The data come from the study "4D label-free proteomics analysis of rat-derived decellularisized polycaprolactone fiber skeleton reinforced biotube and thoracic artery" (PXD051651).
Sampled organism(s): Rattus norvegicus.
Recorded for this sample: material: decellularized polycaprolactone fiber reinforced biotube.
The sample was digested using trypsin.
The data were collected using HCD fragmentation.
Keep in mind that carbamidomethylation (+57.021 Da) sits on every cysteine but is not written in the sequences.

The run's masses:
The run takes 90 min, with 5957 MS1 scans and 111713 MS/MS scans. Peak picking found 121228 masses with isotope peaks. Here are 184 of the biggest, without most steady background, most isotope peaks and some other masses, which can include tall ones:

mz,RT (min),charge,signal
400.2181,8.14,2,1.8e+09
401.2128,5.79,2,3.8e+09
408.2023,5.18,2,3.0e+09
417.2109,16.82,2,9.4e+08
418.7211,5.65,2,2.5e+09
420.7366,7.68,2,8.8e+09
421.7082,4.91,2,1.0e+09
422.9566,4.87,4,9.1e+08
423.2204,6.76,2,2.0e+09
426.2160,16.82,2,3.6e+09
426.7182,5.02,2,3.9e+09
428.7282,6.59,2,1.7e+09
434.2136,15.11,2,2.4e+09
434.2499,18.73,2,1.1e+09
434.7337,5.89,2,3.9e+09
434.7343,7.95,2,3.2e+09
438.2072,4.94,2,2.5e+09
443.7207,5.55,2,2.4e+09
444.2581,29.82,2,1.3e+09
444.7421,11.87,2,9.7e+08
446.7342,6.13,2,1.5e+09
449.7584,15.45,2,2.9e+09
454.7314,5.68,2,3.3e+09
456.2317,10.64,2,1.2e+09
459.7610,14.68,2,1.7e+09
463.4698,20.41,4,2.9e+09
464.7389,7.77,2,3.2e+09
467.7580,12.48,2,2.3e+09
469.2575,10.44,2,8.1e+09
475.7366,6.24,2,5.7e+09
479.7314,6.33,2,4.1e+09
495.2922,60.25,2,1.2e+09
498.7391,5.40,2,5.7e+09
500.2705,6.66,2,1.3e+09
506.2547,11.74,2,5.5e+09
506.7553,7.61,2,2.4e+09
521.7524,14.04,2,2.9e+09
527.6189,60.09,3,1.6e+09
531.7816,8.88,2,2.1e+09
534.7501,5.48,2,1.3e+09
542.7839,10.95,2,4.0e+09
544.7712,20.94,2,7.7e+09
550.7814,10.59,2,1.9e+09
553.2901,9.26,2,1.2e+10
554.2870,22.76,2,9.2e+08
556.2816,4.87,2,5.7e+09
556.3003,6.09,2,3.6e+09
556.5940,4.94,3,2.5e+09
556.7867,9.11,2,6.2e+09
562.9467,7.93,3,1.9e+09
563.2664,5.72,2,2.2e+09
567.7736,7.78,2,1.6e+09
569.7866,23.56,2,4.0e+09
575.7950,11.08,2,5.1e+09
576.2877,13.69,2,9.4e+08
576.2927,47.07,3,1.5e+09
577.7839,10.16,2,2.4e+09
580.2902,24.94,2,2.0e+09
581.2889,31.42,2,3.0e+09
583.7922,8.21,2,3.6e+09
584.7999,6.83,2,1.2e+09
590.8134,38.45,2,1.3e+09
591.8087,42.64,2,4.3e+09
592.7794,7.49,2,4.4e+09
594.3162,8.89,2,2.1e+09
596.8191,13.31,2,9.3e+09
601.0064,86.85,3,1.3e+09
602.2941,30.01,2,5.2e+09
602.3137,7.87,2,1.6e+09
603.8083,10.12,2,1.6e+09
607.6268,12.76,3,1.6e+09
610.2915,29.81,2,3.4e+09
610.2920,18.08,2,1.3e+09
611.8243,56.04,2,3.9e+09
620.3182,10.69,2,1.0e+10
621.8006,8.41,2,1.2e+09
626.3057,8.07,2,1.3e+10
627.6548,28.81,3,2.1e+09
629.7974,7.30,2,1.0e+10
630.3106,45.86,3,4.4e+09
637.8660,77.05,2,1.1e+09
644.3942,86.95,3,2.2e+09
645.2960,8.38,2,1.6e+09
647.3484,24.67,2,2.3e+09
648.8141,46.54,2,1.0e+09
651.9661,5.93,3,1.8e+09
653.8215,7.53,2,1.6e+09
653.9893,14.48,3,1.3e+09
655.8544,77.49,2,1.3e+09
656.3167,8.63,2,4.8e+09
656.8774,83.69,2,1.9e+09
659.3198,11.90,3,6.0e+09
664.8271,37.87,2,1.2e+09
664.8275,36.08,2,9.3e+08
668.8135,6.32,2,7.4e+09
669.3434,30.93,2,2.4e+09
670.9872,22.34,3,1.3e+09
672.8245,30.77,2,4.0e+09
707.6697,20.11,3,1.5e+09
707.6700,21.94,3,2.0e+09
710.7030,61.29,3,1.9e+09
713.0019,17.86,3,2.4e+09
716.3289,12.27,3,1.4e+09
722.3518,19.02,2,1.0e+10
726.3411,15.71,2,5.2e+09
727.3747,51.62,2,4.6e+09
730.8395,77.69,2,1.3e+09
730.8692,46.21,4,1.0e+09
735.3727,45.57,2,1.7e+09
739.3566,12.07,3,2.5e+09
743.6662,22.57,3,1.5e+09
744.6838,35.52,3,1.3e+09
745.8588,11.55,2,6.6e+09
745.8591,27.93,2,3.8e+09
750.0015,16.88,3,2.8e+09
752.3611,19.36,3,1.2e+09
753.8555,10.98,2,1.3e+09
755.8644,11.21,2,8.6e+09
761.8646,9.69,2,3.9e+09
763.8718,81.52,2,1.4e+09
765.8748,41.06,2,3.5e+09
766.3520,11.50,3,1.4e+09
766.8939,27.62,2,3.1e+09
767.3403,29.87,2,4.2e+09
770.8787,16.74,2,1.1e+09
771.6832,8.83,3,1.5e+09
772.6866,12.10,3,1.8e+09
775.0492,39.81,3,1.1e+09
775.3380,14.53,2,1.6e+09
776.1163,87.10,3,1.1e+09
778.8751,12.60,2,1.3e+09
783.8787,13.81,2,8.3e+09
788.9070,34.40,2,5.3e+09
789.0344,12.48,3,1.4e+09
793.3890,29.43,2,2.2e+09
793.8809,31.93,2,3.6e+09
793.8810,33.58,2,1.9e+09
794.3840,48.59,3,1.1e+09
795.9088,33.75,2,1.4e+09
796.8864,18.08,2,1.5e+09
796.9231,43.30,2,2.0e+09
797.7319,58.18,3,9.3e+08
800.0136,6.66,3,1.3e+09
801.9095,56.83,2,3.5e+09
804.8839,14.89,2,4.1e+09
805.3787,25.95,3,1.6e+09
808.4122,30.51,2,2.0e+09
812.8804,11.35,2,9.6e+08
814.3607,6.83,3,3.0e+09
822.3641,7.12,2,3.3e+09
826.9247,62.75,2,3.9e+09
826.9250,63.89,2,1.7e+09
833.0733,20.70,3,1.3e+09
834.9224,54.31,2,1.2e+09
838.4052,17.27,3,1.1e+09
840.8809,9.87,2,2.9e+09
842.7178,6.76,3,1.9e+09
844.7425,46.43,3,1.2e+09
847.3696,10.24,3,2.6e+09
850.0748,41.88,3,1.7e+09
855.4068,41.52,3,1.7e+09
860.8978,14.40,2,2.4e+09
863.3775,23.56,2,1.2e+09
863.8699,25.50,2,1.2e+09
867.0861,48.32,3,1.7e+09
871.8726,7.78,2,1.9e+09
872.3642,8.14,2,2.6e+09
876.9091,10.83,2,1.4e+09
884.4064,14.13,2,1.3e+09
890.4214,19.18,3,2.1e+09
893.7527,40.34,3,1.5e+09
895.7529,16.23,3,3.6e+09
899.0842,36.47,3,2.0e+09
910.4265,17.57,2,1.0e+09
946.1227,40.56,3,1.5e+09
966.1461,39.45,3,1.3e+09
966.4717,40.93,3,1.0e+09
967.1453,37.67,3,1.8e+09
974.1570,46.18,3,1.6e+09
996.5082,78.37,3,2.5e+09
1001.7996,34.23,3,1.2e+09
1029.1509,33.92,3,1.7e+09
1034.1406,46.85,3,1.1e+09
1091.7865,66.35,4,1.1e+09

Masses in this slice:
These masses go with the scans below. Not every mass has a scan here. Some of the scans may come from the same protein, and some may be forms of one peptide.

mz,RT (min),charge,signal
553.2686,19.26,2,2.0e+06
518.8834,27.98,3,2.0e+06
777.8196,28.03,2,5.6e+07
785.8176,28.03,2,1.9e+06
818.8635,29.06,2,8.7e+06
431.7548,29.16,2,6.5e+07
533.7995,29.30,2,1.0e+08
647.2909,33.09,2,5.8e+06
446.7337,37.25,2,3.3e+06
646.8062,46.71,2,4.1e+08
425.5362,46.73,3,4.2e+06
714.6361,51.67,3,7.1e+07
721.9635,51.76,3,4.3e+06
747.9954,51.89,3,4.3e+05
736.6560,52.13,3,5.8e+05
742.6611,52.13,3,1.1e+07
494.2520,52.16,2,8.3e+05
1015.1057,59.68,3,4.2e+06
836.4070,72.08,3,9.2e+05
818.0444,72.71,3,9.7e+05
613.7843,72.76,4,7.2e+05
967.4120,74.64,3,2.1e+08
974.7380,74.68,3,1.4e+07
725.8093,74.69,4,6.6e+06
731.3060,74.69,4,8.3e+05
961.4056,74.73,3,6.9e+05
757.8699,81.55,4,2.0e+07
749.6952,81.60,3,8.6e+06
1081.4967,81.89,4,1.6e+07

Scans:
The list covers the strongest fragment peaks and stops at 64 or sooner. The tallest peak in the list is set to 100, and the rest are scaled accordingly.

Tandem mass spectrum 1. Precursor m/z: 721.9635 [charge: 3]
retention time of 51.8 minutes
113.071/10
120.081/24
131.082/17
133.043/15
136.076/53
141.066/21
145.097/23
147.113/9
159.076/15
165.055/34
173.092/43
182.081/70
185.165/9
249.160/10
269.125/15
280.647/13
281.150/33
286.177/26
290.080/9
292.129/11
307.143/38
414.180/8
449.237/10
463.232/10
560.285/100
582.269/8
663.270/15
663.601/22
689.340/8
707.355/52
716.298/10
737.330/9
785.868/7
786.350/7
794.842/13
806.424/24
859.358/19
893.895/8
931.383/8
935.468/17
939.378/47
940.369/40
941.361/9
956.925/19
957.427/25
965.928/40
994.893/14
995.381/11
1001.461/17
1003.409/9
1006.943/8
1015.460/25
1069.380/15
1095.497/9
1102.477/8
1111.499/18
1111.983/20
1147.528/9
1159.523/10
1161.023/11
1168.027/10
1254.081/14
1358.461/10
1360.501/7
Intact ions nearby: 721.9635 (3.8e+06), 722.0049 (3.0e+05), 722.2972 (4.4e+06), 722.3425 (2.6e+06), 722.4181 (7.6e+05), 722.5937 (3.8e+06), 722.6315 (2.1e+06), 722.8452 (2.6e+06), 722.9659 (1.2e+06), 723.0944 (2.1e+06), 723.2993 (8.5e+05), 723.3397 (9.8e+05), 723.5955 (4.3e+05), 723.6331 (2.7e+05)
Sequence: GTQCEDINECEVFPGVCK + a sodium ion in place of a proton (+21.982 Da) (site open)
Confidence in the match: strong
Source protein: Fibrillin-1 (Fbn1, A6HPX0)
Peaks accounted for: y5 = 560.29, y6 = 707.36, y15(2+) = 939.38, y2 = 307.14, imm(F) = 120.08, y7 = 806.42, b2-H2O = 141.07, y14(2+) = 859.36, y8 = 935.47, a2 = 131.08, imm(C(cam)) = 133.04, b9 = 1069.38, b3-H2O = 269.13, b2 = 159.08, y16-NH3(2+) = 994.89, y5(2+) = 280.65, y13(2+) = 794.84, y4 = 463.23, b11 = 1358.46, y9 = 1095.50, y12(2+) = 737.33, y1 = 147.11, y16(2+) = 1003.41, CE internal = 290.08, PGVC internal = 414.18

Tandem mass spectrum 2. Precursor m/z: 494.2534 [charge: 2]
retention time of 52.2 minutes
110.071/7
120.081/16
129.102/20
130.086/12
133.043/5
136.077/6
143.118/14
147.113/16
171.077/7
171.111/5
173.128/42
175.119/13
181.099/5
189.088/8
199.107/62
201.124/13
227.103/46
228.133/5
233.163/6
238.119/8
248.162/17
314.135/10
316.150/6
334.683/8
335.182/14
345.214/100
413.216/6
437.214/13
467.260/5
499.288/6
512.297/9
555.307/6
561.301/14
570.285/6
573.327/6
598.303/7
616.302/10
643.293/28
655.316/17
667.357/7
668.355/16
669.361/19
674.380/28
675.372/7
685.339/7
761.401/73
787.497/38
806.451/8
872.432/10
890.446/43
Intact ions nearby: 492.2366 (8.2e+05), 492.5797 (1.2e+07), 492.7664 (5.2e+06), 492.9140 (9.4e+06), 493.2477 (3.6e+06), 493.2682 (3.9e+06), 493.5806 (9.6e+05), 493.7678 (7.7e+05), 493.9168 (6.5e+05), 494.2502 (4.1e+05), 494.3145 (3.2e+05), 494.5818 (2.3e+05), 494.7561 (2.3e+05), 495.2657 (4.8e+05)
Sequence: PESTLDPTK
Confidence in the match: very strong
Source protein: Fibrillin-1 (Fbn1, A6HPX0)
Peaks accounted for: y3 = 345.21, y7 = 761.40, a2 = 199.11, b2 = 227.10, y8 = 890.45, b6 = 643.29, y1-H2O = 129.10, y2 = 248.16, y1 = 147.11, y8-NH3(2+) = 437.21, y1-NH3 = 130.09, y8-H2O = 872.43, b3 = 314.14, ST internal = 189.09, ST-H2O internal = 171.08, y5 = 573.33

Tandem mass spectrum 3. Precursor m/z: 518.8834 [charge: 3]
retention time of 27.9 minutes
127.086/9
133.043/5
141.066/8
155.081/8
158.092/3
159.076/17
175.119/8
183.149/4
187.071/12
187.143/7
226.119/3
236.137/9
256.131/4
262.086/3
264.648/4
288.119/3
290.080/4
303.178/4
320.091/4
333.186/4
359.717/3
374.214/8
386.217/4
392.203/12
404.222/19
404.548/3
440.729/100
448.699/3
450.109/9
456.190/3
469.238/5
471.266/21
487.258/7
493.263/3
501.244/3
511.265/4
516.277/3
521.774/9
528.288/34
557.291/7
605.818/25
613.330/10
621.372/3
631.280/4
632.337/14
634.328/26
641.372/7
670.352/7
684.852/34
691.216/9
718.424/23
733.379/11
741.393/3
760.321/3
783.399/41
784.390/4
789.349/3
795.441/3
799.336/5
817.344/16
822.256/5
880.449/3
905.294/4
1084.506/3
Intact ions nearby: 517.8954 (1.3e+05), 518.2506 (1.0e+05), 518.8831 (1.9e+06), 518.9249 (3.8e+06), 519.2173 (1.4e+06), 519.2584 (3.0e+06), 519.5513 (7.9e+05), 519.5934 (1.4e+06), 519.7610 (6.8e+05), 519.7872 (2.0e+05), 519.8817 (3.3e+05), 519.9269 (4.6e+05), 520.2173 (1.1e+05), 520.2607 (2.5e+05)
Sequence: CECPSGMTLDATGR
Confidence in the match: very strong
Source protein: Fibrillin-1 (Fbn1, A6HPX0)
Peaks accounted for: y4 = 404.22, y6 = 632.34, y7 = 733.38, b3 = 450.11, b6 = 691.22, y1 = 175.12, b7 = 822.26, a1 = 133.04, y4-H2O = 386.22, y3 = 333.19, b2 = 290.08, b8-H2O = 905.29, a2 = 262.09, y1-NH3 = 158.09, y5-H2O = 501.24

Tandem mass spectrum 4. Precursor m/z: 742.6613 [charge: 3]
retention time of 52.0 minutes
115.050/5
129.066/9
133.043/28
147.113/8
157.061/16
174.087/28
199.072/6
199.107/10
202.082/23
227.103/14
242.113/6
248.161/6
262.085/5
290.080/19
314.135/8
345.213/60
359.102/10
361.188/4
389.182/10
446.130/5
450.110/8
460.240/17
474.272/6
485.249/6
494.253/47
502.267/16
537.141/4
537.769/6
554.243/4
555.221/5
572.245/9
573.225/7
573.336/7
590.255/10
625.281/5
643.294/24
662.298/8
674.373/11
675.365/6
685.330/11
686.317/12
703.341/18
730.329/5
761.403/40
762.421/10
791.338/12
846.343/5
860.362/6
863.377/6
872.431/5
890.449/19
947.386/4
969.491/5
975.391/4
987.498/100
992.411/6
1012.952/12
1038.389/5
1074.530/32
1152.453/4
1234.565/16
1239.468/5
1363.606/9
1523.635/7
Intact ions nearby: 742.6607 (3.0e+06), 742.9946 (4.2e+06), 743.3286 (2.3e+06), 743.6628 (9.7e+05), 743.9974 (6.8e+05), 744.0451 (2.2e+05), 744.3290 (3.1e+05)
Compared with scan 2, the neutral mass is about 1238.47 Da heavier. Recurring here: scan 2's y1, y2, y3, y7 and y8.
Sequence: NSPGSFICECSPESTLDPTK
Confidence in the match: very strong
Source protein: Fibrillin-1 (Fbn1, A6HPX0)
Peaks accounted for: y9 = 987.50, y3 = 345.21, y9(2+) = 494.25, y7 = 761.40, y10 = 1074.53, a2 = 174.09, imm(C(cam)) = 133.04, PESTLD internal = 643.29, b2 = 202.08, CE internal = 290.08, y8 = 890.45, b7 = 703.34, y4 = 460.24, y11 = 1234.57, PGSFI internal = 502.27, PE internal = 227.10, b7-NH3 = 686.32, y18(2+) = 1012.95, y6 = 674.37, b7-H2O = 685.33, PGSF internal = 389.18, PT internal = 199.11, b6 = 590.26, b6-H2O = 572.25, y12 = 1363.61, SPE internal = 314.14, y1 = 147.11, CEC internal = 450.11, PGSFIC internal = 662.30, b6-NH3 = 573.23, y13 = 1523.64, SPG internal = 242.11, y9-H2O(2+) = 485.25, b8 = 863.38, b9 = 992.41, y2 = 248.16, y10(2+) = 537.77, CE-CO internal = 262.09, b8-NH3 = 846.34, y8-H2O = 872.43, y9-H2O = 969.49, b11 = 1239.47, b10 = 1152.45, b9-NH3 = 975.39, CECS internal = 537.14

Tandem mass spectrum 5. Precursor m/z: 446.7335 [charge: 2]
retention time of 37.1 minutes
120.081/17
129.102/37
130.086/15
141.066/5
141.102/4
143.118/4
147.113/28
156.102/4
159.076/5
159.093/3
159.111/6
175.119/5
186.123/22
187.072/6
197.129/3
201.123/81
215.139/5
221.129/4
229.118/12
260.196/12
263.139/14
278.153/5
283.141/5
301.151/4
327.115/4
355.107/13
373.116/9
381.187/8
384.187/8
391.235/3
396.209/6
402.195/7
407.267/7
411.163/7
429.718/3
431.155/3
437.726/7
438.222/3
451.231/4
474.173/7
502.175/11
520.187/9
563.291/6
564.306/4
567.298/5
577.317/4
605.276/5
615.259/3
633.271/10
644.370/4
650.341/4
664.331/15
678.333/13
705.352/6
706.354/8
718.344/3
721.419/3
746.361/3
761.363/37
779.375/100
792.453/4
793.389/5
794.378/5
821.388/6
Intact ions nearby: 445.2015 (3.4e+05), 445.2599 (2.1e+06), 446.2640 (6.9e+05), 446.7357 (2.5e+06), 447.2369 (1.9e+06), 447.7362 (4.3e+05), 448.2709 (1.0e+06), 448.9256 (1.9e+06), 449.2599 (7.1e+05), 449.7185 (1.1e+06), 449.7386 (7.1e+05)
Sequence: LET(-18.01)CFLK
Confidence in the match: moderate
Close rivals: LE(-18.01)TCFLK, very weak
The peaks do not settle the modification site.
Source protein: Fibrillin-1 (Fbn1, A6HPX0)
Peaks accounted for, assuming the first: y6 = 779.38, y1-H2O = 129.10, y6-H2O = 761.36, y1 = 147.11, imm(F) = 120.08, y1-NH3 = 130.09, ET(-18.01)C-H2O internal = 355.11, y2 = 260.20, b5 = 633.27, ET(-18.01)CF internal = 520.19, ET(-18.01)C internal = 373.12, y6-H2O(2+) = 381.19, parent-H2O(2+) = 437.73, y3 = 407.27, a5 = 605.28, a2 = 215.14, y4 = 567.30, y5 = 650.34, b5-H2O = 615.26, parent-NH3(2+) = 438.22, b6 = 746.36

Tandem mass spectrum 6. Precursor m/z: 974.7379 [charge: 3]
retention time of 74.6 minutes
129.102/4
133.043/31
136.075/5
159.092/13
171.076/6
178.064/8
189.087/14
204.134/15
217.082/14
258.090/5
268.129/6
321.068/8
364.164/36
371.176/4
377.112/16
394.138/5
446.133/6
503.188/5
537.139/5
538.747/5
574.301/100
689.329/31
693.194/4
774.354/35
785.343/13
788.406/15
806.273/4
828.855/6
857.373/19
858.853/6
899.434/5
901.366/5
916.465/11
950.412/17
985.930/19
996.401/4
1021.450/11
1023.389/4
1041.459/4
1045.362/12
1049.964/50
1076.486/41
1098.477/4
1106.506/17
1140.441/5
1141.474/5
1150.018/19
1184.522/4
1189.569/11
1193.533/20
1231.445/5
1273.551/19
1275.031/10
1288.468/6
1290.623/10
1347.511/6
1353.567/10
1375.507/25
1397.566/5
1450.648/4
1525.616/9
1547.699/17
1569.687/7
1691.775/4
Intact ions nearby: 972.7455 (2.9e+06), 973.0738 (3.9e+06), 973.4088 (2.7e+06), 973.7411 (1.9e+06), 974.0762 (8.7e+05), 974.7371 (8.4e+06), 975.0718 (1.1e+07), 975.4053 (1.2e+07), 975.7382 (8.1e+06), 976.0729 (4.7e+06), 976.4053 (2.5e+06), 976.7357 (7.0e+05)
Sequence: no peptide assigned

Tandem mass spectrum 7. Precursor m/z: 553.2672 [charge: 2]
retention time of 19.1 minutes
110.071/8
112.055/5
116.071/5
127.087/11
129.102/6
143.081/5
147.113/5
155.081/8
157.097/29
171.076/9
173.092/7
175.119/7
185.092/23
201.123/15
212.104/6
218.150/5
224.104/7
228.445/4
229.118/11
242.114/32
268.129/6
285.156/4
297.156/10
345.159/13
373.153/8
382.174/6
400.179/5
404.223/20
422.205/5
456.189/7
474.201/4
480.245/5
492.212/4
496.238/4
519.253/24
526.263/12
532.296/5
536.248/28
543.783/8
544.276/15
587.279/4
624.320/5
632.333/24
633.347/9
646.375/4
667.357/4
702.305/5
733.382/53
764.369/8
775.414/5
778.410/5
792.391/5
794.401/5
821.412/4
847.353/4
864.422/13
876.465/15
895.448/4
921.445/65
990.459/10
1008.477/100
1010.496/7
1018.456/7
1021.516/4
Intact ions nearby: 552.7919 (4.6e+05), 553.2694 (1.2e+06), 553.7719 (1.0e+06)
Against scan 3, this peptide measures about 449.11 Da lighter. Recurring here: that scan's y1, y4, y6 and y7. Shifted by that mass: that scan's b6 to 242.11 (b3 here), b7 to 373.15 (b4 here).
Sequence: PSGMTLDATGR
Confidence in the match: very strong
Source protein: Fibrillin-1 (Fbn1, A6HPX0)
Peaks accounted for: y10 = 1008.48, y9 = 921.45, y7 = 733.38, b3 = 242.11, a2 = 157.10, y5 = 519.25, y6 = 632.33, b2 = 185.09, y4 = 404.22, LD-CO internal = 201.12, y8 = 864.42, a4 = 345.16, LD internal = 229.12, y10-H2O = 990.46, AT-H2O internal = 155.08, b4 = 373.15, AT internal = 173.09, b5-H2O = 456.19, y1 = 175.12, b3-H2O = 224.10, b7 = 702.31, b5 = 474.20, b6 = 587.28

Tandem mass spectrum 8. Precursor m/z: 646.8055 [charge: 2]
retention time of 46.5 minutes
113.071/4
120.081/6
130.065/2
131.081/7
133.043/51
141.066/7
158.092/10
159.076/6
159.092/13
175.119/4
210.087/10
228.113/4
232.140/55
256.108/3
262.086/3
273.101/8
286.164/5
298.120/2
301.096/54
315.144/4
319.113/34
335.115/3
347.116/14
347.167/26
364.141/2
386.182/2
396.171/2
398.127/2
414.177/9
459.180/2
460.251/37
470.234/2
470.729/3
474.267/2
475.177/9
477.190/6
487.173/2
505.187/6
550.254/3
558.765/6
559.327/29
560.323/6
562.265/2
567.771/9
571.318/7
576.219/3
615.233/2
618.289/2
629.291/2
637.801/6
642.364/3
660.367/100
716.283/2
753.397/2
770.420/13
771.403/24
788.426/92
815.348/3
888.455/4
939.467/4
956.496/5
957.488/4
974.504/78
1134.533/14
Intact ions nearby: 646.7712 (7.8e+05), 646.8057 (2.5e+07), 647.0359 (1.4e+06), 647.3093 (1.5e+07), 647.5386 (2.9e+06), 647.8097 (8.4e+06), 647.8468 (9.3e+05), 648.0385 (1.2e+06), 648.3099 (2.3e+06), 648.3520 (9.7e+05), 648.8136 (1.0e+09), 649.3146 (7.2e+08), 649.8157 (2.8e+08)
Sequence: GTCWQTVIDGR
Confidence in the match: very strong
Source protein: Fibrillin-1 (Fbn1, A6HPX0)
Peaks accounted for: y6 = 660.37, y7 = 788.43, y8 = 974.50, y2 = 232.14, b3-H2O = 301.10, imm(C(cam)) = 133.04, y4 = 460.25, y3 = 347.17, y7-NH3 = 771.40, CW internal = 347.12, y9 = 1134.53, y7-H2O = 770.42, imm(W) = 159.09, y1-NH3 = 158.09, CWQ internal = 475.18, y9(2+) = 567.77, b2-H2O = 141.07, a2 = 131.08, b4 = 505.19, y9-H2O(2+) = 558.77, a4 = 477.19, b2 = 159.08, parent-H2O(2+) = 637.80, y8-H2O = 956.50, y1 = 175.12, WQ internal = 315.14, TC internal = 262.09, b7-H2O = 815.35, TCWQ internal = 576.22, b6-H2O = 716.28, y10(2+) = 618.29, b5-H2O = 615.23, b4-H2O = 487.17

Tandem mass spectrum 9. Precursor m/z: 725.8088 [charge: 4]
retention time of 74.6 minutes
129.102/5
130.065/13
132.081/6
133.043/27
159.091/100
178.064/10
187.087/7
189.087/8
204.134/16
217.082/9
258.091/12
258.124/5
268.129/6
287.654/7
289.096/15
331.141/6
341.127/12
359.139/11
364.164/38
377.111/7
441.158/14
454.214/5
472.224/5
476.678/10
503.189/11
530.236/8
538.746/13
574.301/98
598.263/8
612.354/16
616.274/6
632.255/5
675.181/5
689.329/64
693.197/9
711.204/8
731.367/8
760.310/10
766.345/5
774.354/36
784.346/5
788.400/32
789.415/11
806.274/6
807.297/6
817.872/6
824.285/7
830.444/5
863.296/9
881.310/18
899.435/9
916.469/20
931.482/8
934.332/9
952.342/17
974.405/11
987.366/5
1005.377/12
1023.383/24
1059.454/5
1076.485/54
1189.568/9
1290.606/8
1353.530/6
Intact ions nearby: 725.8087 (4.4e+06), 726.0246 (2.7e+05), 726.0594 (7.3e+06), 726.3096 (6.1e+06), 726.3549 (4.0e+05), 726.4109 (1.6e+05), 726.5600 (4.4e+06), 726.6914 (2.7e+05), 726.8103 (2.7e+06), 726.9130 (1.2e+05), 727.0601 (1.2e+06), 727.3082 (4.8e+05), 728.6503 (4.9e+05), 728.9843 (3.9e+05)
Sequence: SECCSSLGAAWGSPCTICQVDPICGK
Confidence in the match: very strong
Source protein: Fibrillin-1 (Fbn1, A6HPX0)
Peaks accounted for: imm(W) = 159.09, y5 = 574.30, y6 = 689.33, y9 = 1076.49, y3 = 364.16, y13(2+) = 774.35, y7 = 788.40, imm(C(cam)) = 133.04, b10 = 1023.38, b8 = 881.31, b9 = 952.34, y2 = 204.13, CQ internal = 289.10, y9(2+) = 538.75, PC internal = 258.09, b10-H2O = 1005.38, PCT-H2O internal = 341.13, CQVD internal = 503.19, PCT internal = 359.14, PCTICQ internal = 760.31, y8-NH3 = 899.44, y10 = 1189.57, b8-H2O = 863.30, b9-H2O = 934.33, b2 = 217.08, b6-H2O = 693.20, y11 = 1290.61, a2 = 189.09, b6 = 711.20, y9-NH3(2+) = 530.24, b3 = 377.11, y5(2+) = 287.65, b7 = 824.29, b7-H2O = 806.27, WGS internal = 331.14, y14(2+) = 817.87, b13 = 1353.53, y9-NH3 = 1059.45, AW internal = 258.12, PCTI internal = 472.22, PCTIC internal = 632.26, y1-H2O = 129.10

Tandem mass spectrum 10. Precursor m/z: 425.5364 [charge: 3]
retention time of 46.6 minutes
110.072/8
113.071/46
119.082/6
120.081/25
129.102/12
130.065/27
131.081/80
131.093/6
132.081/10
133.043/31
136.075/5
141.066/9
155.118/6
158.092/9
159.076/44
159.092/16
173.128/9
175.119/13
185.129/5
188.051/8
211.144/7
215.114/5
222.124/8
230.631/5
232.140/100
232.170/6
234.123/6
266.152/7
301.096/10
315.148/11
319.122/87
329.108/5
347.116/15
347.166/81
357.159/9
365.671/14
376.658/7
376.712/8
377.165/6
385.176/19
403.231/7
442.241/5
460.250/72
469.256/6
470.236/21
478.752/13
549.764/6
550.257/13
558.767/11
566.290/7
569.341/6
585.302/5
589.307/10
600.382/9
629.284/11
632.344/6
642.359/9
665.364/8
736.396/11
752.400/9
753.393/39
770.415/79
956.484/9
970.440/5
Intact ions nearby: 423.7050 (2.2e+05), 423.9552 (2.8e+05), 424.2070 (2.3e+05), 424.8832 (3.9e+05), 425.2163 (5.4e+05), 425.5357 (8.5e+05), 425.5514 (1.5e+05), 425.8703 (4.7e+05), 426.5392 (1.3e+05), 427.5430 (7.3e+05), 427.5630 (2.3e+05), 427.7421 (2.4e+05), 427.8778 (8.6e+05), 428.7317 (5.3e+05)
Compared with scan 8, the neutral mass is about 18.01 Da lighter. Shared peaks include that scan's b2, y1, y2, y3 and y4. Moved by the same mass, divided by the ion's charge: that scan's y6 to 642.36, y7 to 770.42, y8 to 956.48, y9(2+) to 558.77.
Sequence: GTCWQT(-18.01)VIDGR
Confidence in the match: strong
Source protein: Fibrillin-1 (Fbn1, A6HPX0)
Peaks accounted for: y2 = 232.14, CW-CO internal = 319.12, y3 = 347.17, a2 = 131.08, y7 = 770.42, y4 = 460.25, b2 = 159.08, y7-NH3 = 753.39, imm(C(cam)) = 133.04, y8-NH3(2+) = 470.24, imm(W) = 159.09, CW internal = 347.12, y8(2+) = 478.75, y1 = 175.12, y9-NH3(2+) = 550.26, y9(2+) = 558.77, b3-H2O = 301.10, y8 = 956.48, y6 = 642.36, y1-NH3 = 158.09, y7-H2O = 752.40, b2-H2O = 141.07, y7-H2O(2+) = 376.71, y9-H2O(2+) = 549.76, y4(2+) = 230.63, y2-NH3 = 215.11, y4-H2O = 442.24

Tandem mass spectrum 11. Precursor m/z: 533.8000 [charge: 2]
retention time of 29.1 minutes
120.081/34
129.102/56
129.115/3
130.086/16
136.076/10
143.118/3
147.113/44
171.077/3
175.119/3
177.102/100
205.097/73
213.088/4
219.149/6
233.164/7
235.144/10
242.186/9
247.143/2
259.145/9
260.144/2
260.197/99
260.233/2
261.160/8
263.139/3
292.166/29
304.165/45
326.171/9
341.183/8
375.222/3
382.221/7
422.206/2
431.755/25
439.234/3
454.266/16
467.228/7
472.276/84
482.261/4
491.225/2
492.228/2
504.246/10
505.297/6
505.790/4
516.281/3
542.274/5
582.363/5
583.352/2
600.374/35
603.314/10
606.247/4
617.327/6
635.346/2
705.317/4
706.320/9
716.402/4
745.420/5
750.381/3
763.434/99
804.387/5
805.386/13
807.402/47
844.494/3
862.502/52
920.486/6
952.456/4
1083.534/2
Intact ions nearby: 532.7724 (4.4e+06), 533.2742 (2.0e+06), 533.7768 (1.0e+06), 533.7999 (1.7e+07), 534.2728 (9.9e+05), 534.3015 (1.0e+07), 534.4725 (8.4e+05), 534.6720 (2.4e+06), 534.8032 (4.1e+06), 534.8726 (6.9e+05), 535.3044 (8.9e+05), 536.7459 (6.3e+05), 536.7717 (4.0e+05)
Sequence: GFVYKPDLK
Confidence in the match: very strong
Source protein: Fibrillin-1 (Fbn1, A6HPX0)
Peaks accounted for: a2 = 177.10, y2 = 260.20, y6 = 763.43, y4 = 472.28, b2 = 205.10, y1-H2O = 129.10, y7 = 862.50, b7 = 807.40, b3 = 304.17, y1 = 147.11, y5 = 600.37, imm(F) = 120.08, YK internal = 292.17, y7(2+) = 431.76, y1-NH3 = 130.09, y4-H2O = 454.27, imm(Y) = 136.08, YKPD internal = 504.25, VY-CO internal = 235.14, PDL internal = 326.17, y2-H2O = 242.19, KPD internal = 341.18, y6(2+) = 382.22, b4 = 467.23, FV-CO internal = 219.15, b8 = 920.49, y5-H2O = 582.36, y6-H2O = 745.42, PD internal = 213.09, y7-H2O = 844.49, a4 = 439.23, y3 = 375.22, VY internal = 263.14, FV internal = 247.14

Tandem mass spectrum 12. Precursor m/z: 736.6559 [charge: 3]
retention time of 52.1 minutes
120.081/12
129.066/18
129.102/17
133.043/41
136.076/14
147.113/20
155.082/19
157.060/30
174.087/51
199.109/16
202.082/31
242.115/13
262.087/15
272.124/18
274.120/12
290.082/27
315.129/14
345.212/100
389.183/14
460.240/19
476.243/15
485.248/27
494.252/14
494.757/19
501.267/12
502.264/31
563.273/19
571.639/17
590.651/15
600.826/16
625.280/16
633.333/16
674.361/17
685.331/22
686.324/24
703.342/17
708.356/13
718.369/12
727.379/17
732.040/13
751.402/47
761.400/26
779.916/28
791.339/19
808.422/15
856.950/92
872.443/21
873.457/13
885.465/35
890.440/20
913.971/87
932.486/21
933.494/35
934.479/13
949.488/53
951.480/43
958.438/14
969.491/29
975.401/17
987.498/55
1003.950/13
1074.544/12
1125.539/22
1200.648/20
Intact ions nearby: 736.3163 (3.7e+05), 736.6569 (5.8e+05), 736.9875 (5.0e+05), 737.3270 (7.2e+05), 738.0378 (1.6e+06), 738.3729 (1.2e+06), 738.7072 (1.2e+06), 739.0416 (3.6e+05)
Sequence: NSPGSFICE(-18.01)CSPESTLDPTK
Confidence in the match: very weak
Close rivals: NSPGS(-18.01)FICECSPESTLDPTK, very weak; NSPGSFICECS(-18.01)PESTLDPTK, very weak
The peaks do not settle the modification site.
Source protein: Fibrillin-1 (Fbn1, A6HPX0), if the peptide is right
Peaks accounted for, assuming the first: y3 = 345.21, y9 = 987.50, a2 = 174.09, imm(C(cam)) = 133.04, PGSFI internal = 502.26, b2 = 202.08, y9-H2O = 969.49, y9-H2O(2+) = 485.25, y7 = 761.40, b7-NH3 = 686.32, b7-H2O = 685.33, y8-H2O = 872.44, y1 = 147.11, y8 = 890.44, y4 = 460.24, y1-H2O = 129.10, y6 = 674.36, b7 = 703.34, y9(2+) = 494.25, PGSF internal = 389.18, SPG internal = 242.12, y18(2+) = 1003.95, y10 = 1074.54, imm(F) = 120.08

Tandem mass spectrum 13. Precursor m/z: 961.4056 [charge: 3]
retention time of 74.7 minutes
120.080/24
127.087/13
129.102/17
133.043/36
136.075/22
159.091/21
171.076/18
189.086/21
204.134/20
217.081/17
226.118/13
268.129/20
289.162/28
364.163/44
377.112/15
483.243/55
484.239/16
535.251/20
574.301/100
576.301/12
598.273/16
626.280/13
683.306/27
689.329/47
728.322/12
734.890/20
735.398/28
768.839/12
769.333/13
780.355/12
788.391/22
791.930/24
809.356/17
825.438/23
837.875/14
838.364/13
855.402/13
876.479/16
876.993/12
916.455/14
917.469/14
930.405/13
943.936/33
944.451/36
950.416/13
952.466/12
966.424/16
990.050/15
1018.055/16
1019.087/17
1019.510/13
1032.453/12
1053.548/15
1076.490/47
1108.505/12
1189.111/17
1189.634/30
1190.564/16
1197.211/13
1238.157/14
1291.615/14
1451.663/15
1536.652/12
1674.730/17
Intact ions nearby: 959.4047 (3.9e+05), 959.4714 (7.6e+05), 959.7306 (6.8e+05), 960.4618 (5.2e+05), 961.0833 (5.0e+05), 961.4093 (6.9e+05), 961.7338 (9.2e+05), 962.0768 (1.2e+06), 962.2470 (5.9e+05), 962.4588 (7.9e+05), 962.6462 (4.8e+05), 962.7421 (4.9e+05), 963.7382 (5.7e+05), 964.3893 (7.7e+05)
Sequence: SECCSSLGAAWGSPCT(-18.01)ICQVDPICGK
Confidence in the match: very weak
Close rivals: SECCSSLGAAWGS(-18.01)PCTICQVDPICGK, very weak; SECCS(-18.01)SLGAAWGSPCTICQVDPICGK, very weak; SECCSS(-18.01)LGAAWGSPCTICQVDPICGK, very weak
The peaks do not settle the modification site.
Source protein: Fibrillin-1 (Fbn1, A6HPX0), if the peptide is right
Peaks accounted for, assuming the first: y5 = 574.30, y9 = 1076.49, y6 = 689.33, y3 = 364.16, imm(C(cam)) = 133.04, y7 = 788.39, a2 = 189.09, imm(W) = 159.09, y2 = 204.13, b2 = 217.08, y1-H2O = 129.10, b3 = 377.11, y8 = 916.46, y16(2+) = 930.41

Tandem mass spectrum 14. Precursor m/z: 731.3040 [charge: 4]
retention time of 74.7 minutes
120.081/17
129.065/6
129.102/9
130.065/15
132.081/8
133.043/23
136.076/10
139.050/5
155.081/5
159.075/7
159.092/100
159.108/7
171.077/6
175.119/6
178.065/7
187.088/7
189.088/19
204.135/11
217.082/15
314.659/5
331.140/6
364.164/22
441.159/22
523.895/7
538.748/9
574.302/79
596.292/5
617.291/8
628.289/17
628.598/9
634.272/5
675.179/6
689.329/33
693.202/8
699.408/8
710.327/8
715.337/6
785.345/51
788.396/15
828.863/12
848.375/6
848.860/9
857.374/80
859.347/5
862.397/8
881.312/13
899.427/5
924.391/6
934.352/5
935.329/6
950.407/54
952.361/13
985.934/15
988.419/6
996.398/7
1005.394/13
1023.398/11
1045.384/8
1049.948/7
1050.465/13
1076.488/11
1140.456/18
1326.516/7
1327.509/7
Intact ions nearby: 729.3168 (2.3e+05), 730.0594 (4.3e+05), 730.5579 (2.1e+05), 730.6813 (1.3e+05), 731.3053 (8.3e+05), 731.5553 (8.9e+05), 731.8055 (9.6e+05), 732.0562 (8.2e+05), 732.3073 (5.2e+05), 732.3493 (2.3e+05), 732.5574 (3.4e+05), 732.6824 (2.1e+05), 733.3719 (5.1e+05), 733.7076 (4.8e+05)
Sequence: not identified

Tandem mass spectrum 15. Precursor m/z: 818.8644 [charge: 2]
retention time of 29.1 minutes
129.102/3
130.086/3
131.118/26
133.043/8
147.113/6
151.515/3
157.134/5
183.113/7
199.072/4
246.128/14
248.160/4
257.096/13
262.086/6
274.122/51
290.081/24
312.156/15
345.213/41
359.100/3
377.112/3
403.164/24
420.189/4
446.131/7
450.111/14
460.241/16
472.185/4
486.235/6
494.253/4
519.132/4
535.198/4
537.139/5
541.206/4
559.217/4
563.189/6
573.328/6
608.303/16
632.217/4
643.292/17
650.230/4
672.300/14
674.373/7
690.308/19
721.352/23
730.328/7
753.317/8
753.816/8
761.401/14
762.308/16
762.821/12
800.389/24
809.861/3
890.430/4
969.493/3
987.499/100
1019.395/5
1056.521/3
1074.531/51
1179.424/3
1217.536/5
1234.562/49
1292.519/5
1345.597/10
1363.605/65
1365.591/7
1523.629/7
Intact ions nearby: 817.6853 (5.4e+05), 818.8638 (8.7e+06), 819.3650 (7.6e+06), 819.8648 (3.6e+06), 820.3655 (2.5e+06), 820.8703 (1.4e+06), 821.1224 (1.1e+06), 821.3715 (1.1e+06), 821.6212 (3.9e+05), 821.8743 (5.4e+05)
Compared with scan 4, this peptide measures about 589.25 Da lighter. Shared peaks include scan 4's y6, y7, y9, y9(2+), y10, y11, y12 and y13. Moved by the same mass: scan 4's b8 to 274.12 (b2 here), b9 to 403.16 (b3 here), b11 to 650.23 (b5 here).
Sequence: ICECSPESTLDPTK
Confidence in the match: very strong
Source protein: Fibrillin-1 (Fbn1, A6HPX0)
Peaks accounted for: y9 = 987.50, y12 = 1363.61, b2 = 274.12, y10 = 1074.53, y11 = 1234.56, y3 = 345.21, CE internal = 290.08, b3 = 403.16, PESTLD internal = 643.29, y4 = 460.24, CEC internal = 450.11, y7 = 761.40, a2 = 246.13, y12-H2O = 1345.60, y13-NH3(2+) = 753.82, imm(C(cam)) = 133.04, y13-H2O(2+) = 753.32, y6 = 674.37, y13 = 1523.63, CE-CO internal = 262.09, y5 = 573.33, b4 = 563.19, y1 = 147.11, CECS internal = 537.14, b11 = 1292.52, y11-NH3 = 1217.54, y2 = 248.16, y9(2+) = 494.25, b5-H2O = 632.22, a4 = 535.20, b5 = 650.23, y10-H2O = 1056.52, ECS-H2O internal = 359.10, ECS internal = 377.11, y1-H2O = 129.10, parent-H2O(2+) = 809.86, y9-H2O = 969.49, y1-NH3 = 130.09

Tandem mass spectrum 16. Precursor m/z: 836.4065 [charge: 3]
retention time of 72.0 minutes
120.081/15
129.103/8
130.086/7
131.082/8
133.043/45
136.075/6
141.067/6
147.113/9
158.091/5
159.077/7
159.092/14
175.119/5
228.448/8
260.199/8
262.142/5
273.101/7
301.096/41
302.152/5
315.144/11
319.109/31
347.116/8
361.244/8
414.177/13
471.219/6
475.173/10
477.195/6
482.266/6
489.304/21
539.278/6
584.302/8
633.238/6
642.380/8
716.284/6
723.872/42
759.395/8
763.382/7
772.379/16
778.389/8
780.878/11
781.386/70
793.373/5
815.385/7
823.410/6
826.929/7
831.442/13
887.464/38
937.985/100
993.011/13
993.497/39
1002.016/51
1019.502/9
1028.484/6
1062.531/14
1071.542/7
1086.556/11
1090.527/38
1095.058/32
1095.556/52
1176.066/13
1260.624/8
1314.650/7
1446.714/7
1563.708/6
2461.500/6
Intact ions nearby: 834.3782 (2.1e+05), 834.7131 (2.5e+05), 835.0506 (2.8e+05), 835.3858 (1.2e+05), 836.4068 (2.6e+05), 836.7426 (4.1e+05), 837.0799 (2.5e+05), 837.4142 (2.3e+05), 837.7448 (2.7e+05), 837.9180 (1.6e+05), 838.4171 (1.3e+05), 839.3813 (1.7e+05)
Sequence: GTCWQTVIDGRCEININ(+0.98)GATLK
Confidence in the match: strong
Close rivals: GTCWQTVIDGRCEIN(+0.98)INGATLK, very weak
The peaks do not settle the modification site.
Source protein: Fibrillin-1 (Fbn1, A6HPX0)
Peaks accounted for, assuming the first: y17(2+) = 937.99, y14(2+) = 781.39, y19(2+) isotope = 1095.56, y18(2+) = 1002.02, imm(C(cam)) = 133.04, y13(2+) = 723.87, b3-H2O = 301.10, y18-NH3(2+) = 993.50, y16(2+) = 887.46, y19(2+) = 1095.06, b3 = 319.11, y5 = 489.30, y14-H2O(2+) = 772.38, imm(W) = 159.09, y18-H2O(2+) = 993.01, WQ internal = 315.14, CWQ internal = 475.17, y1 = 147.11, CW internal = 347.12, y1-H2O = 129.10, y3 = 361.24, y2 = 260.20, a2 = 131.08, y1-NH3 = 130.09, b2 = 159.08, b6-H2O = 716.28, b5 = 633.24, b2-H2O = 141.07

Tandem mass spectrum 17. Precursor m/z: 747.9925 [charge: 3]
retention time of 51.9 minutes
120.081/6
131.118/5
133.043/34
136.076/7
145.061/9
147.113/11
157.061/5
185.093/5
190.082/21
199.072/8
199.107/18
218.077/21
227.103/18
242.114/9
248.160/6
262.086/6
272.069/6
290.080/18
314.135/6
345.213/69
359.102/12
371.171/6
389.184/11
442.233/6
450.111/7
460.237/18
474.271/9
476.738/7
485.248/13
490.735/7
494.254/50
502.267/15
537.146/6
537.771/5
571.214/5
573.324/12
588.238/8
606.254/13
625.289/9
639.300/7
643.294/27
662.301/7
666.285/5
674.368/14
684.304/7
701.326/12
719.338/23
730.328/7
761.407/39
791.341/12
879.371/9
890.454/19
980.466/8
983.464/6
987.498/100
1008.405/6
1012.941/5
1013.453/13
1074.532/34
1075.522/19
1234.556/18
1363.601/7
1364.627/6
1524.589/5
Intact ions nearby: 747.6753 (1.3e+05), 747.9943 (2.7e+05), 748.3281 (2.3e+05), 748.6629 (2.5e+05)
Sequence: not identified

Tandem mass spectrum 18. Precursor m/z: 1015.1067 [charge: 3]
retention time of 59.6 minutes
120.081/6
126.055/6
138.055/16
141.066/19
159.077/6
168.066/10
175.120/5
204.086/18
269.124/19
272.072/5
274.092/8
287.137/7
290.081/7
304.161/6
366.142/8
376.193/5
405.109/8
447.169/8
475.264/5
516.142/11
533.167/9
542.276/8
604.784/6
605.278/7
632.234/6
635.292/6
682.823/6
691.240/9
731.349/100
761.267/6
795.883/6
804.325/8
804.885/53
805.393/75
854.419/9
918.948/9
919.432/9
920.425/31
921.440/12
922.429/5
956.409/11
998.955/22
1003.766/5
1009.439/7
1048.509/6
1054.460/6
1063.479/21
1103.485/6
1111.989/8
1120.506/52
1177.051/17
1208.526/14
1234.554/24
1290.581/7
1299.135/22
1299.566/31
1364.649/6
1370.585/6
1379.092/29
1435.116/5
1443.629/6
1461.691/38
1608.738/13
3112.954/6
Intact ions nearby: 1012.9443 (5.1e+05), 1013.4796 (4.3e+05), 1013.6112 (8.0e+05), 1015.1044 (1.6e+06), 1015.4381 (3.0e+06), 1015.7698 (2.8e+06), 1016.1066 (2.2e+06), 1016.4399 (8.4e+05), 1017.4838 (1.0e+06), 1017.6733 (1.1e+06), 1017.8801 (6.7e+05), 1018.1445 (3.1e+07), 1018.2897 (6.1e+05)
Compared with scan 1, the neutral mass is about 879.43 Da heavier. Shared peaks include that scan's b2. Shifted by that mass, divided by the ion's charge: that scan's y12(2+) to 1177.05 (y20(2+) here), y13(2+) to 1234.55 (y21(2+) here), y15(2+) to 1379.09 (y23(2+) here).
Sequence: GTQCEDINECEVFPGVCKN(+0.98)GLCVNSR
Confidence in the match: very strong
Source protein: Fibrillin-1 (Fbn1, A6HPX0)
Peaks accounted for: y13(2+) = 731.35, y7 = 805.39, y14(2+) = 804.89, y19(2+) = 1120.51, y13 = 1461.69, y8 = 920.43, y23(2+) = 1379.09, y21(2+) = 1234.55, y17(2+) = 998.96, y18(2+) = 1063.48, b2-H2O = 141.07, b3-H2O = 269.12, y20(2+) = 1177.05, y14 = 1608.74, y15(2+) = 854.42, QCED internal = 533.17, y16(2+) = 918.95, b6 = 691.24, CED internal = 405.11, b4 = 447.17, b7 = 804.33, PGVCK internal = 542.28, y19-NH3(2+) = 1111.99, parent-NH3(3+) = 1009.44, y11-NH3 = 1290.58, b3 = 287.14, CE internal = 290.08, y10(2+) = 604.78, y9 = 1048.51, imm(F) = 120.08, y23-NH3(2+) = 1370.59, y12(2+) = 682.82, y14-H2O(2+) = 795.88, y12 = 1364.65, y18-H2O(2+) = 1054.46, y5 = 635.29, b2 = 159.08, b25(2+) = 1435.12, y4 = 475.26, CE-H2O internal = 272.07, y3 = 376.19, y1 = 175.12

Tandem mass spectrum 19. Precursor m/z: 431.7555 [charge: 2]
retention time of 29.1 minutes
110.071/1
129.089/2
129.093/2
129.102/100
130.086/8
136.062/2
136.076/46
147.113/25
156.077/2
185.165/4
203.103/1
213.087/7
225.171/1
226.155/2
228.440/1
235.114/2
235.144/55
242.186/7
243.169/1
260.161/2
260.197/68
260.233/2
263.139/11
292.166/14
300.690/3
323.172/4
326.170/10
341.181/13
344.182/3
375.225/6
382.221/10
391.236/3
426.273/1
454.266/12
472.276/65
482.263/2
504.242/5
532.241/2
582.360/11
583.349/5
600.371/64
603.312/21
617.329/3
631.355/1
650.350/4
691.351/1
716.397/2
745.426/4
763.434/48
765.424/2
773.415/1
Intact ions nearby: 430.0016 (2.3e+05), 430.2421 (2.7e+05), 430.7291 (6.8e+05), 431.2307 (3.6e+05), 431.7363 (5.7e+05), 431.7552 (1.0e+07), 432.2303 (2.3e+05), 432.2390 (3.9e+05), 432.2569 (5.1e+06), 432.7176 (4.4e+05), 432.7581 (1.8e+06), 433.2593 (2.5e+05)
Compared with scan 11, the neutral mass is about 204.09 Da lighter. Recurring here: scan 11's y1, y2, y3, y4, y5, y6 and y6(2+). Moved by the same mass: that scan's b4 to 263.14 (b2 here), b7 to 603.31 (b5 here), b8 to 716.40 (b6 here).
Sequence: VYKPDLK
Confidence in the match: very strong
Source protein: Fibrillin-1 (Fbn1, A6HPX0)
Peaks accounted for: y1-H2O = 129.10, y2 = 260.20, y4 = 472.28, y5 = 600.37, a2 = 235.14, y6 = 763.43, imm(Y) = 136.08, y1 = 147.11, b5 = 603.31, YK internal = 292.17, KPD internal = 341.18, y4-H2O = 454.27, b2 = 263.14, y5-H2O = 582.36, y6(2+) = 382.22, PDL internal = 326.17, y1-NH3 = 130.09, PD internal = 213.09, y2-H2O = 242.19, y3 = 375.23, YKPD internal = 504.24, y5-NH3 = 583.35, y6-H2O = 745.43, y5(2+) = 300.69, b3 = 391.24, b6 = 716.40, KP internal = 226.16, y2-NH3 = 243.17

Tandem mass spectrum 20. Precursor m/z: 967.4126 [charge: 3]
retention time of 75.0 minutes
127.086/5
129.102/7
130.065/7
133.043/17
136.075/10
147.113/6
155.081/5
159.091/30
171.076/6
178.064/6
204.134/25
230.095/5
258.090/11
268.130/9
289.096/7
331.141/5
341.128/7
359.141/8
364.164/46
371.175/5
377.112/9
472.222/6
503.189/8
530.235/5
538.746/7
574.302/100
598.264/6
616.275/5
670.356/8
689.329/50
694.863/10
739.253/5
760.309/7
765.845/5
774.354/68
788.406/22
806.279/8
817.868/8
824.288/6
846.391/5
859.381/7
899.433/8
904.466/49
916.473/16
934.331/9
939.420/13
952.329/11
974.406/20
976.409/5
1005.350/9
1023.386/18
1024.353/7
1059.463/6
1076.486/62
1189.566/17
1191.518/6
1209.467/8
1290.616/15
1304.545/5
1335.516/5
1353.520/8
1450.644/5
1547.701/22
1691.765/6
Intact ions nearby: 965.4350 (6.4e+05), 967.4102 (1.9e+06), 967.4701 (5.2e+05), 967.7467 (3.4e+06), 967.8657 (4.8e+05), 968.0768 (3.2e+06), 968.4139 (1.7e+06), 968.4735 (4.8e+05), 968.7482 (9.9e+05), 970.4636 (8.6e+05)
The same neutral mass as scan 9, at another charge and at about the same time. Shared peaks include that scan's y5, y6, y9, y9(2+), y10, y11, y13(2+) and y14(2+).
Sequence: SECCSSLGAAWGSPCTICQVDPICGK
Confidence in the match: very strong
Source protein: Fibrillin-1 (Fbn1, A6HPX0)
Peaks accounted for: y5 = 574.30, y13(2+) = 774.35, y9 = 1076.49, y6 = 689.33, y3 = 364.16, imm(W) = 159.09, y2 = 204.13, y13 = 1547.70, b10 = 1023.39, imm(C(cam)) = 133.04, y10 = 1189.57, y11 = 1290.62, y16(2+) = 939.42, PC internal = 258.09, b9-H2O = 934.33, b3 = 377.11, y14(2+) = 817.87, PCT internal = 359.14, b13 = 1353.52, y8-NH3 = 899.43, b11 = 1209.47, b7-H2O = 806.28, CQVD internal = 503.19, PCT-H2O internal = 341.13, y9(2+) = 538.75, CQ internal = 289.10, y1-H2O = 129.10, PCTICQ internal = 760.31, y1 = 147.11, PCTI internal = 472.22, y9-NH3 = 1059.46, y15 = 1691.77, b7 = 824.29, y12 = 1450.64, y13-NH3(2+) = 765.85, b13-H2O = 1335.52, PC-CO internal = 230.10, y9-NH3(2+) = 530.24, WGS internal = 331.14, PIC internal = 371.18

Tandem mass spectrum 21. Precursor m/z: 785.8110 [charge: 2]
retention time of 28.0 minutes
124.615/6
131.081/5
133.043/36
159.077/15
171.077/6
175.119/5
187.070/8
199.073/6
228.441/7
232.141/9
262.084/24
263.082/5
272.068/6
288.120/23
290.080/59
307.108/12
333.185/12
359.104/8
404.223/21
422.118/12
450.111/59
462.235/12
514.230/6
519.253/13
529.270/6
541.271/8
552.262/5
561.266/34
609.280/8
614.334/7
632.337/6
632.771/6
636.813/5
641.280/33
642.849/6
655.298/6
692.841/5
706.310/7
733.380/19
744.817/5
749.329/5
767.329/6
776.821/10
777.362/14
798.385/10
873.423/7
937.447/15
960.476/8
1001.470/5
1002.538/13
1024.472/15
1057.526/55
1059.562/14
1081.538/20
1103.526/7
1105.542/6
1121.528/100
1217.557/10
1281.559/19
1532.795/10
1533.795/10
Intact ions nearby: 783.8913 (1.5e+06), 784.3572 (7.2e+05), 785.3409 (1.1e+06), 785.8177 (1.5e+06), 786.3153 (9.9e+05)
Relative to scan 3, the neutral mass is about 15.98 Da heavier. The peaks in common include scan 3's b2, b3, y1, y3, y4, y6 and y7.
Sequence: CECPSGM(+15.99)TLDATGR
Confidence in the match: strong
Source protein: Fibrillin-1 (Fbn1, A6HPX0)
Peaks accounted for: y11 = 1121.53, b3 = 450.11, b2 = 290.08, y11-CH4SO = 1057.53, a1 = 133.04, y11(2+) = 561.27, y12(2+) = 641.28, a2 = 262.08, DAT internal = 288.12, y4 = 404.22, y12 = 1281.56, y7 = 733.38, y9 = 937.45, y10 = 1024.47, TG internal = 159.08, y5 = 519.25, a3 = 422.12, y3 = 333.19, y12-CH4SO = 1217.56, parent-H2O(2+) = 776.82, y2 = 232.14, y12-CH4SO(2+) = 609.28, y10-CH4SO = 960.48, DA internal = 187.07, y6-H2O = 614.33, y11-H2O = 1103.53, y11-CH4SO(2+) = 529.27, y6 = 632.34, y12-NH3(2+) = 632.77, b2-H2O = 272.07, y1 = 175.12, TG-CO internal = 131.08, y11-H2O(2+) = 552.26

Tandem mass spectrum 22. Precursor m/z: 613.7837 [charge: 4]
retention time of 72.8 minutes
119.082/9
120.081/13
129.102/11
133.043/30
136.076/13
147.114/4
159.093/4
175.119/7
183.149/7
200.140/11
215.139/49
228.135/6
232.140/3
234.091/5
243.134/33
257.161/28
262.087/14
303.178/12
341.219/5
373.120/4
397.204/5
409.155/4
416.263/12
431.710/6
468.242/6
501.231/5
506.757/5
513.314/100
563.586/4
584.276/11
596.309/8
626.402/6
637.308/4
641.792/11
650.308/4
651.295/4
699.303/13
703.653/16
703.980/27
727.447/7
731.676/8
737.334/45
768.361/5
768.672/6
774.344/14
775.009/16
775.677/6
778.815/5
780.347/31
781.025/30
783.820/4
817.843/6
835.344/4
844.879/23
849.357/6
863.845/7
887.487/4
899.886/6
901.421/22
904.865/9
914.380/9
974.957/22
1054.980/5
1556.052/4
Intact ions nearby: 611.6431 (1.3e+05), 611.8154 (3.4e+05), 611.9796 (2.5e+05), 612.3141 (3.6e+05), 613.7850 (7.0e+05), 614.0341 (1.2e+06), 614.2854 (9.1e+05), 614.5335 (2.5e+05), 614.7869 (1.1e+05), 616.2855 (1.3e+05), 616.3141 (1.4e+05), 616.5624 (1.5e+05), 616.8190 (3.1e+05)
Sequence: LETCFLKYDDEECTLPIAGR and a sodium ion in place of a proton (+21.982 Da), position not fixed by the fragments
Confidence in the match: strong
Source protein: Fibrillin-1 (Fbn1, A6HPX0)
Peaks accounted for: y5 = 513.31, a2 = 215.14, y18(3+) = 737.33, b2 = 243.13, y19(3+) = 780.35, imm(C(cam)) = 133.04, y5(2+) = 257.16, y14(2+) = 844.88, y15(2+) = 901.42, y16(2+) = 974.96, y17(3+) = 703.65, TC internal = 262.09, imm(F) = 120.08, y12(2+) = 699.30, imm(Y) = 136.08, y3 = 303.18, y4 = 416.26, y10(2+) = 584.28, y11(2+) = 641.79, b14-H2O(2+) = 904.87, y1 = 175.12, y7 = 727.45, y6 = 626.40, TC-CO internal = 234.09, y17(2+) = 1054.98, y16(3+) = 650.31, TCF internal = 409.16, y8 = 887.49, y14(3+) = 563.59, y2 = 232.14

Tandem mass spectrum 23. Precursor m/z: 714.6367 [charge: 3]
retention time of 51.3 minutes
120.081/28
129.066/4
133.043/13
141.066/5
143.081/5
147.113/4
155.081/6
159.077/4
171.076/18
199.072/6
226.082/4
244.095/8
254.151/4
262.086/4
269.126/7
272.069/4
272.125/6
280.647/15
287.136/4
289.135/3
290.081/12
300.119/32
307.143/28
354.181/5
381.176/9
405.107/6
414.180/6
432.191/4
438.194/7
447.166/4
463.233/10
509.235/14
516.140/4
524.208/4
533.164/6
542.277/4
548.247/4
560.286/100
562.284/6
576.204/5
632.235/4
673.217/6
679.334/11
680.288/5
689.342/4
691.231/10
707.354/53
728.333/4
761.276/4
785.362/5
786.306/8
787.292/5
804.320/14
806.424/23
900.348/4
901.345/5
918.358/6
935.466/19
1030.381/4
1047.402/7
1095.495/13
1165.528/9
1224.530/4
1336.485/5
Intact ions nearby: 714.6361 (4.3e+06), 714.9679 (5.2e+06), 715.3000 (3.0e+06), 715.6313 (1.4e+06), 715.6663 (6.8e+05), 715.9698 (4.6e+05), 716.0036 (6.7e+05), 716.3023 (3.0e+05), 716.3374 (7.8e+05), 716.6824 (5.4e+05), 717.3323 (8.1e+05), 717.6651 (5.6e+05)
Compared with scan 1, this peptide measures about 21.98 Da lighter. Shared peaks include that scan's y2, y4, y5, y5(2+), y6, y7, y8 and y9. Shifted by that mass: scan 1's b9 to 1047.40, b11 to 1336.49.
Sequence: GTQCEDINECEVFPGVCK
Confidence in the match: very strong
Source protein: Fibrillin-1 (Fbn1, A6HPX0)
Peaks accounted for: y5 = 560.29, y6 = 707.35, imm(F) = 120.08, y2 = 307.14, y7 = 806.42, y8 = 935.47, y5(2+) = 280.65, b7 = 804.32, imm(C(cam)) = 133.04, y9 = 1095.50, CE internal = 290.08, b6 = 691.23, y4 = 463.23, NE internal = 244.10, b7-H2O = 786.31, b9 = 1047.40, b3-H2O = 269.13, PG internal = 155.08, QCED internal = 533.16, PGVC internal = 414.18, CED internal = 405.11, b8 = 918.36, b5 = 576.20, b11 = 1336.49, b2-H2O = 141.07, y6(2+) = 354.18, b7-NH3 = 787.29, b9-NH3 = 1030.38, NE-H2O internal = 226.08, CE-H2O internal = 272.07, PGV internal = 254.15, b4 = 447.17, y10 = 1224.53, y1 = 147.11, b2 = 159.08, b3 = 287.14, b8-H2O = 900.35, y9(2+) = 548.25, CE-CO internal = 262.09, y2-H2O = 289.14

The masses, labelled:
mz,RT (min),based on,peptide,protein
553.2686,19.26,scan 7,PSGMTLDATGR,Fbn1
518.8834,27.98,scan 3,CECPSGMTLDATGR,Fbn1
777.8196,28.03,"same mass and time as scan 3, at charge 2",CECPSGMTLDATGR,Fbn1
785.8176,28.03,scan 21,CECPSGM(+15.99)TLDATGR,Fbn1
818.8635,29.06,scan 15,ICECSPESTLDPTK,Fbn1
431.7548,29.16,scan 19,VYKPDLK,Fbn1
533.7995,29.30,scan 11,GFVYKPDLK,Fbn1
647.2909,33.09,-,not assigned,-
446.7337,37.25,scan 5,LET(-18.01)CFLK (site uncertain),Fbn1
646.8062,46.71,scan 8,GTCWQTVIDGR,Fbn1
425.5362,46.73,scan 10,GTCWQT(-18.01)VIDGR,Fbn1
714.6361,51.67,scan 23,GTQCEDINECEVFPGVCK,Fbn1
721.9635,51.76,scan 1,"GTQCEDINECEVFPGVCK and a sodium ion in place of a proton (+21.982 Da), position not fixed by the fragments",Fbn1
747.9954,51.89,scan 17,not assigned,-
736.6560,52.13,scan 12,NSPGSFICE(-18.01)CSPESTLDPTK (only a guess),"Fbn1, if the peptide is right"
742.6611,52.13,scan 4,NSPGSFICECSPESTLDPTK,Fbn1
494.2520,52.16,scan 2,PESTLDPTK,Fbn1
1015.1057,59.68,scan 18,GTQCEDINECEVFPGVCKN(+0.98)GLCVNSR,Fbn1
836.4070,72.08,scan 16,GTCWQTVIDGRCEININ(+0.98)GATLK (site uncertain),Fbn1
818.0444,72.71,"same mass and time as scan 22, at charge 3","LETCFLKYDDEECTLPIAGR and a sodium ion in place of a proton (+21.982 Da), position not fixed by the fragments",Fbn1
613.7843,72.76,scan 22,LETCFLKYDDEECTLPIAGR with a sodium ion in place of a proton (+21.982 Da) (unlocalised),Fbn1
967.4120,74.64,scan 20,SECCSSLGAAWGSPCTICQVDPICGK,Fbn1
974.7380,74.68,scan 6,not assigned,-
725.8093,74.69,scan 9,SECCSSLGAAWGSPCTICQVDPICGK,Fbn1
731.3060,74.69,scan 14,not assigned,-
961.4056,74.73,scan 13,SECCSSLGAAWGSPCT(-18.01)ICQVDPICGK (only a guess),"Fbn1, if the peptide is right"
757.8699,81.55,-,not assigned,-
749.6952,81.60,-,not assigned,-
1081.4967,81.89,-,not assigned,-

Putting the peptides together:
- Scans 1, 2, 3, 4, 5, 7, 8, 9, 10, 11, 15, 16, 18, 19, 20, 21, 22 and 23: 14 peptides of Fibrillin-1 (Fbn1, A6HPX0). These scans cover residues 796-804, 824-843, 852-899, 906-931, 936-949 and 956-975 of its 2872 residues. Scans 12 and 13 may belong here too.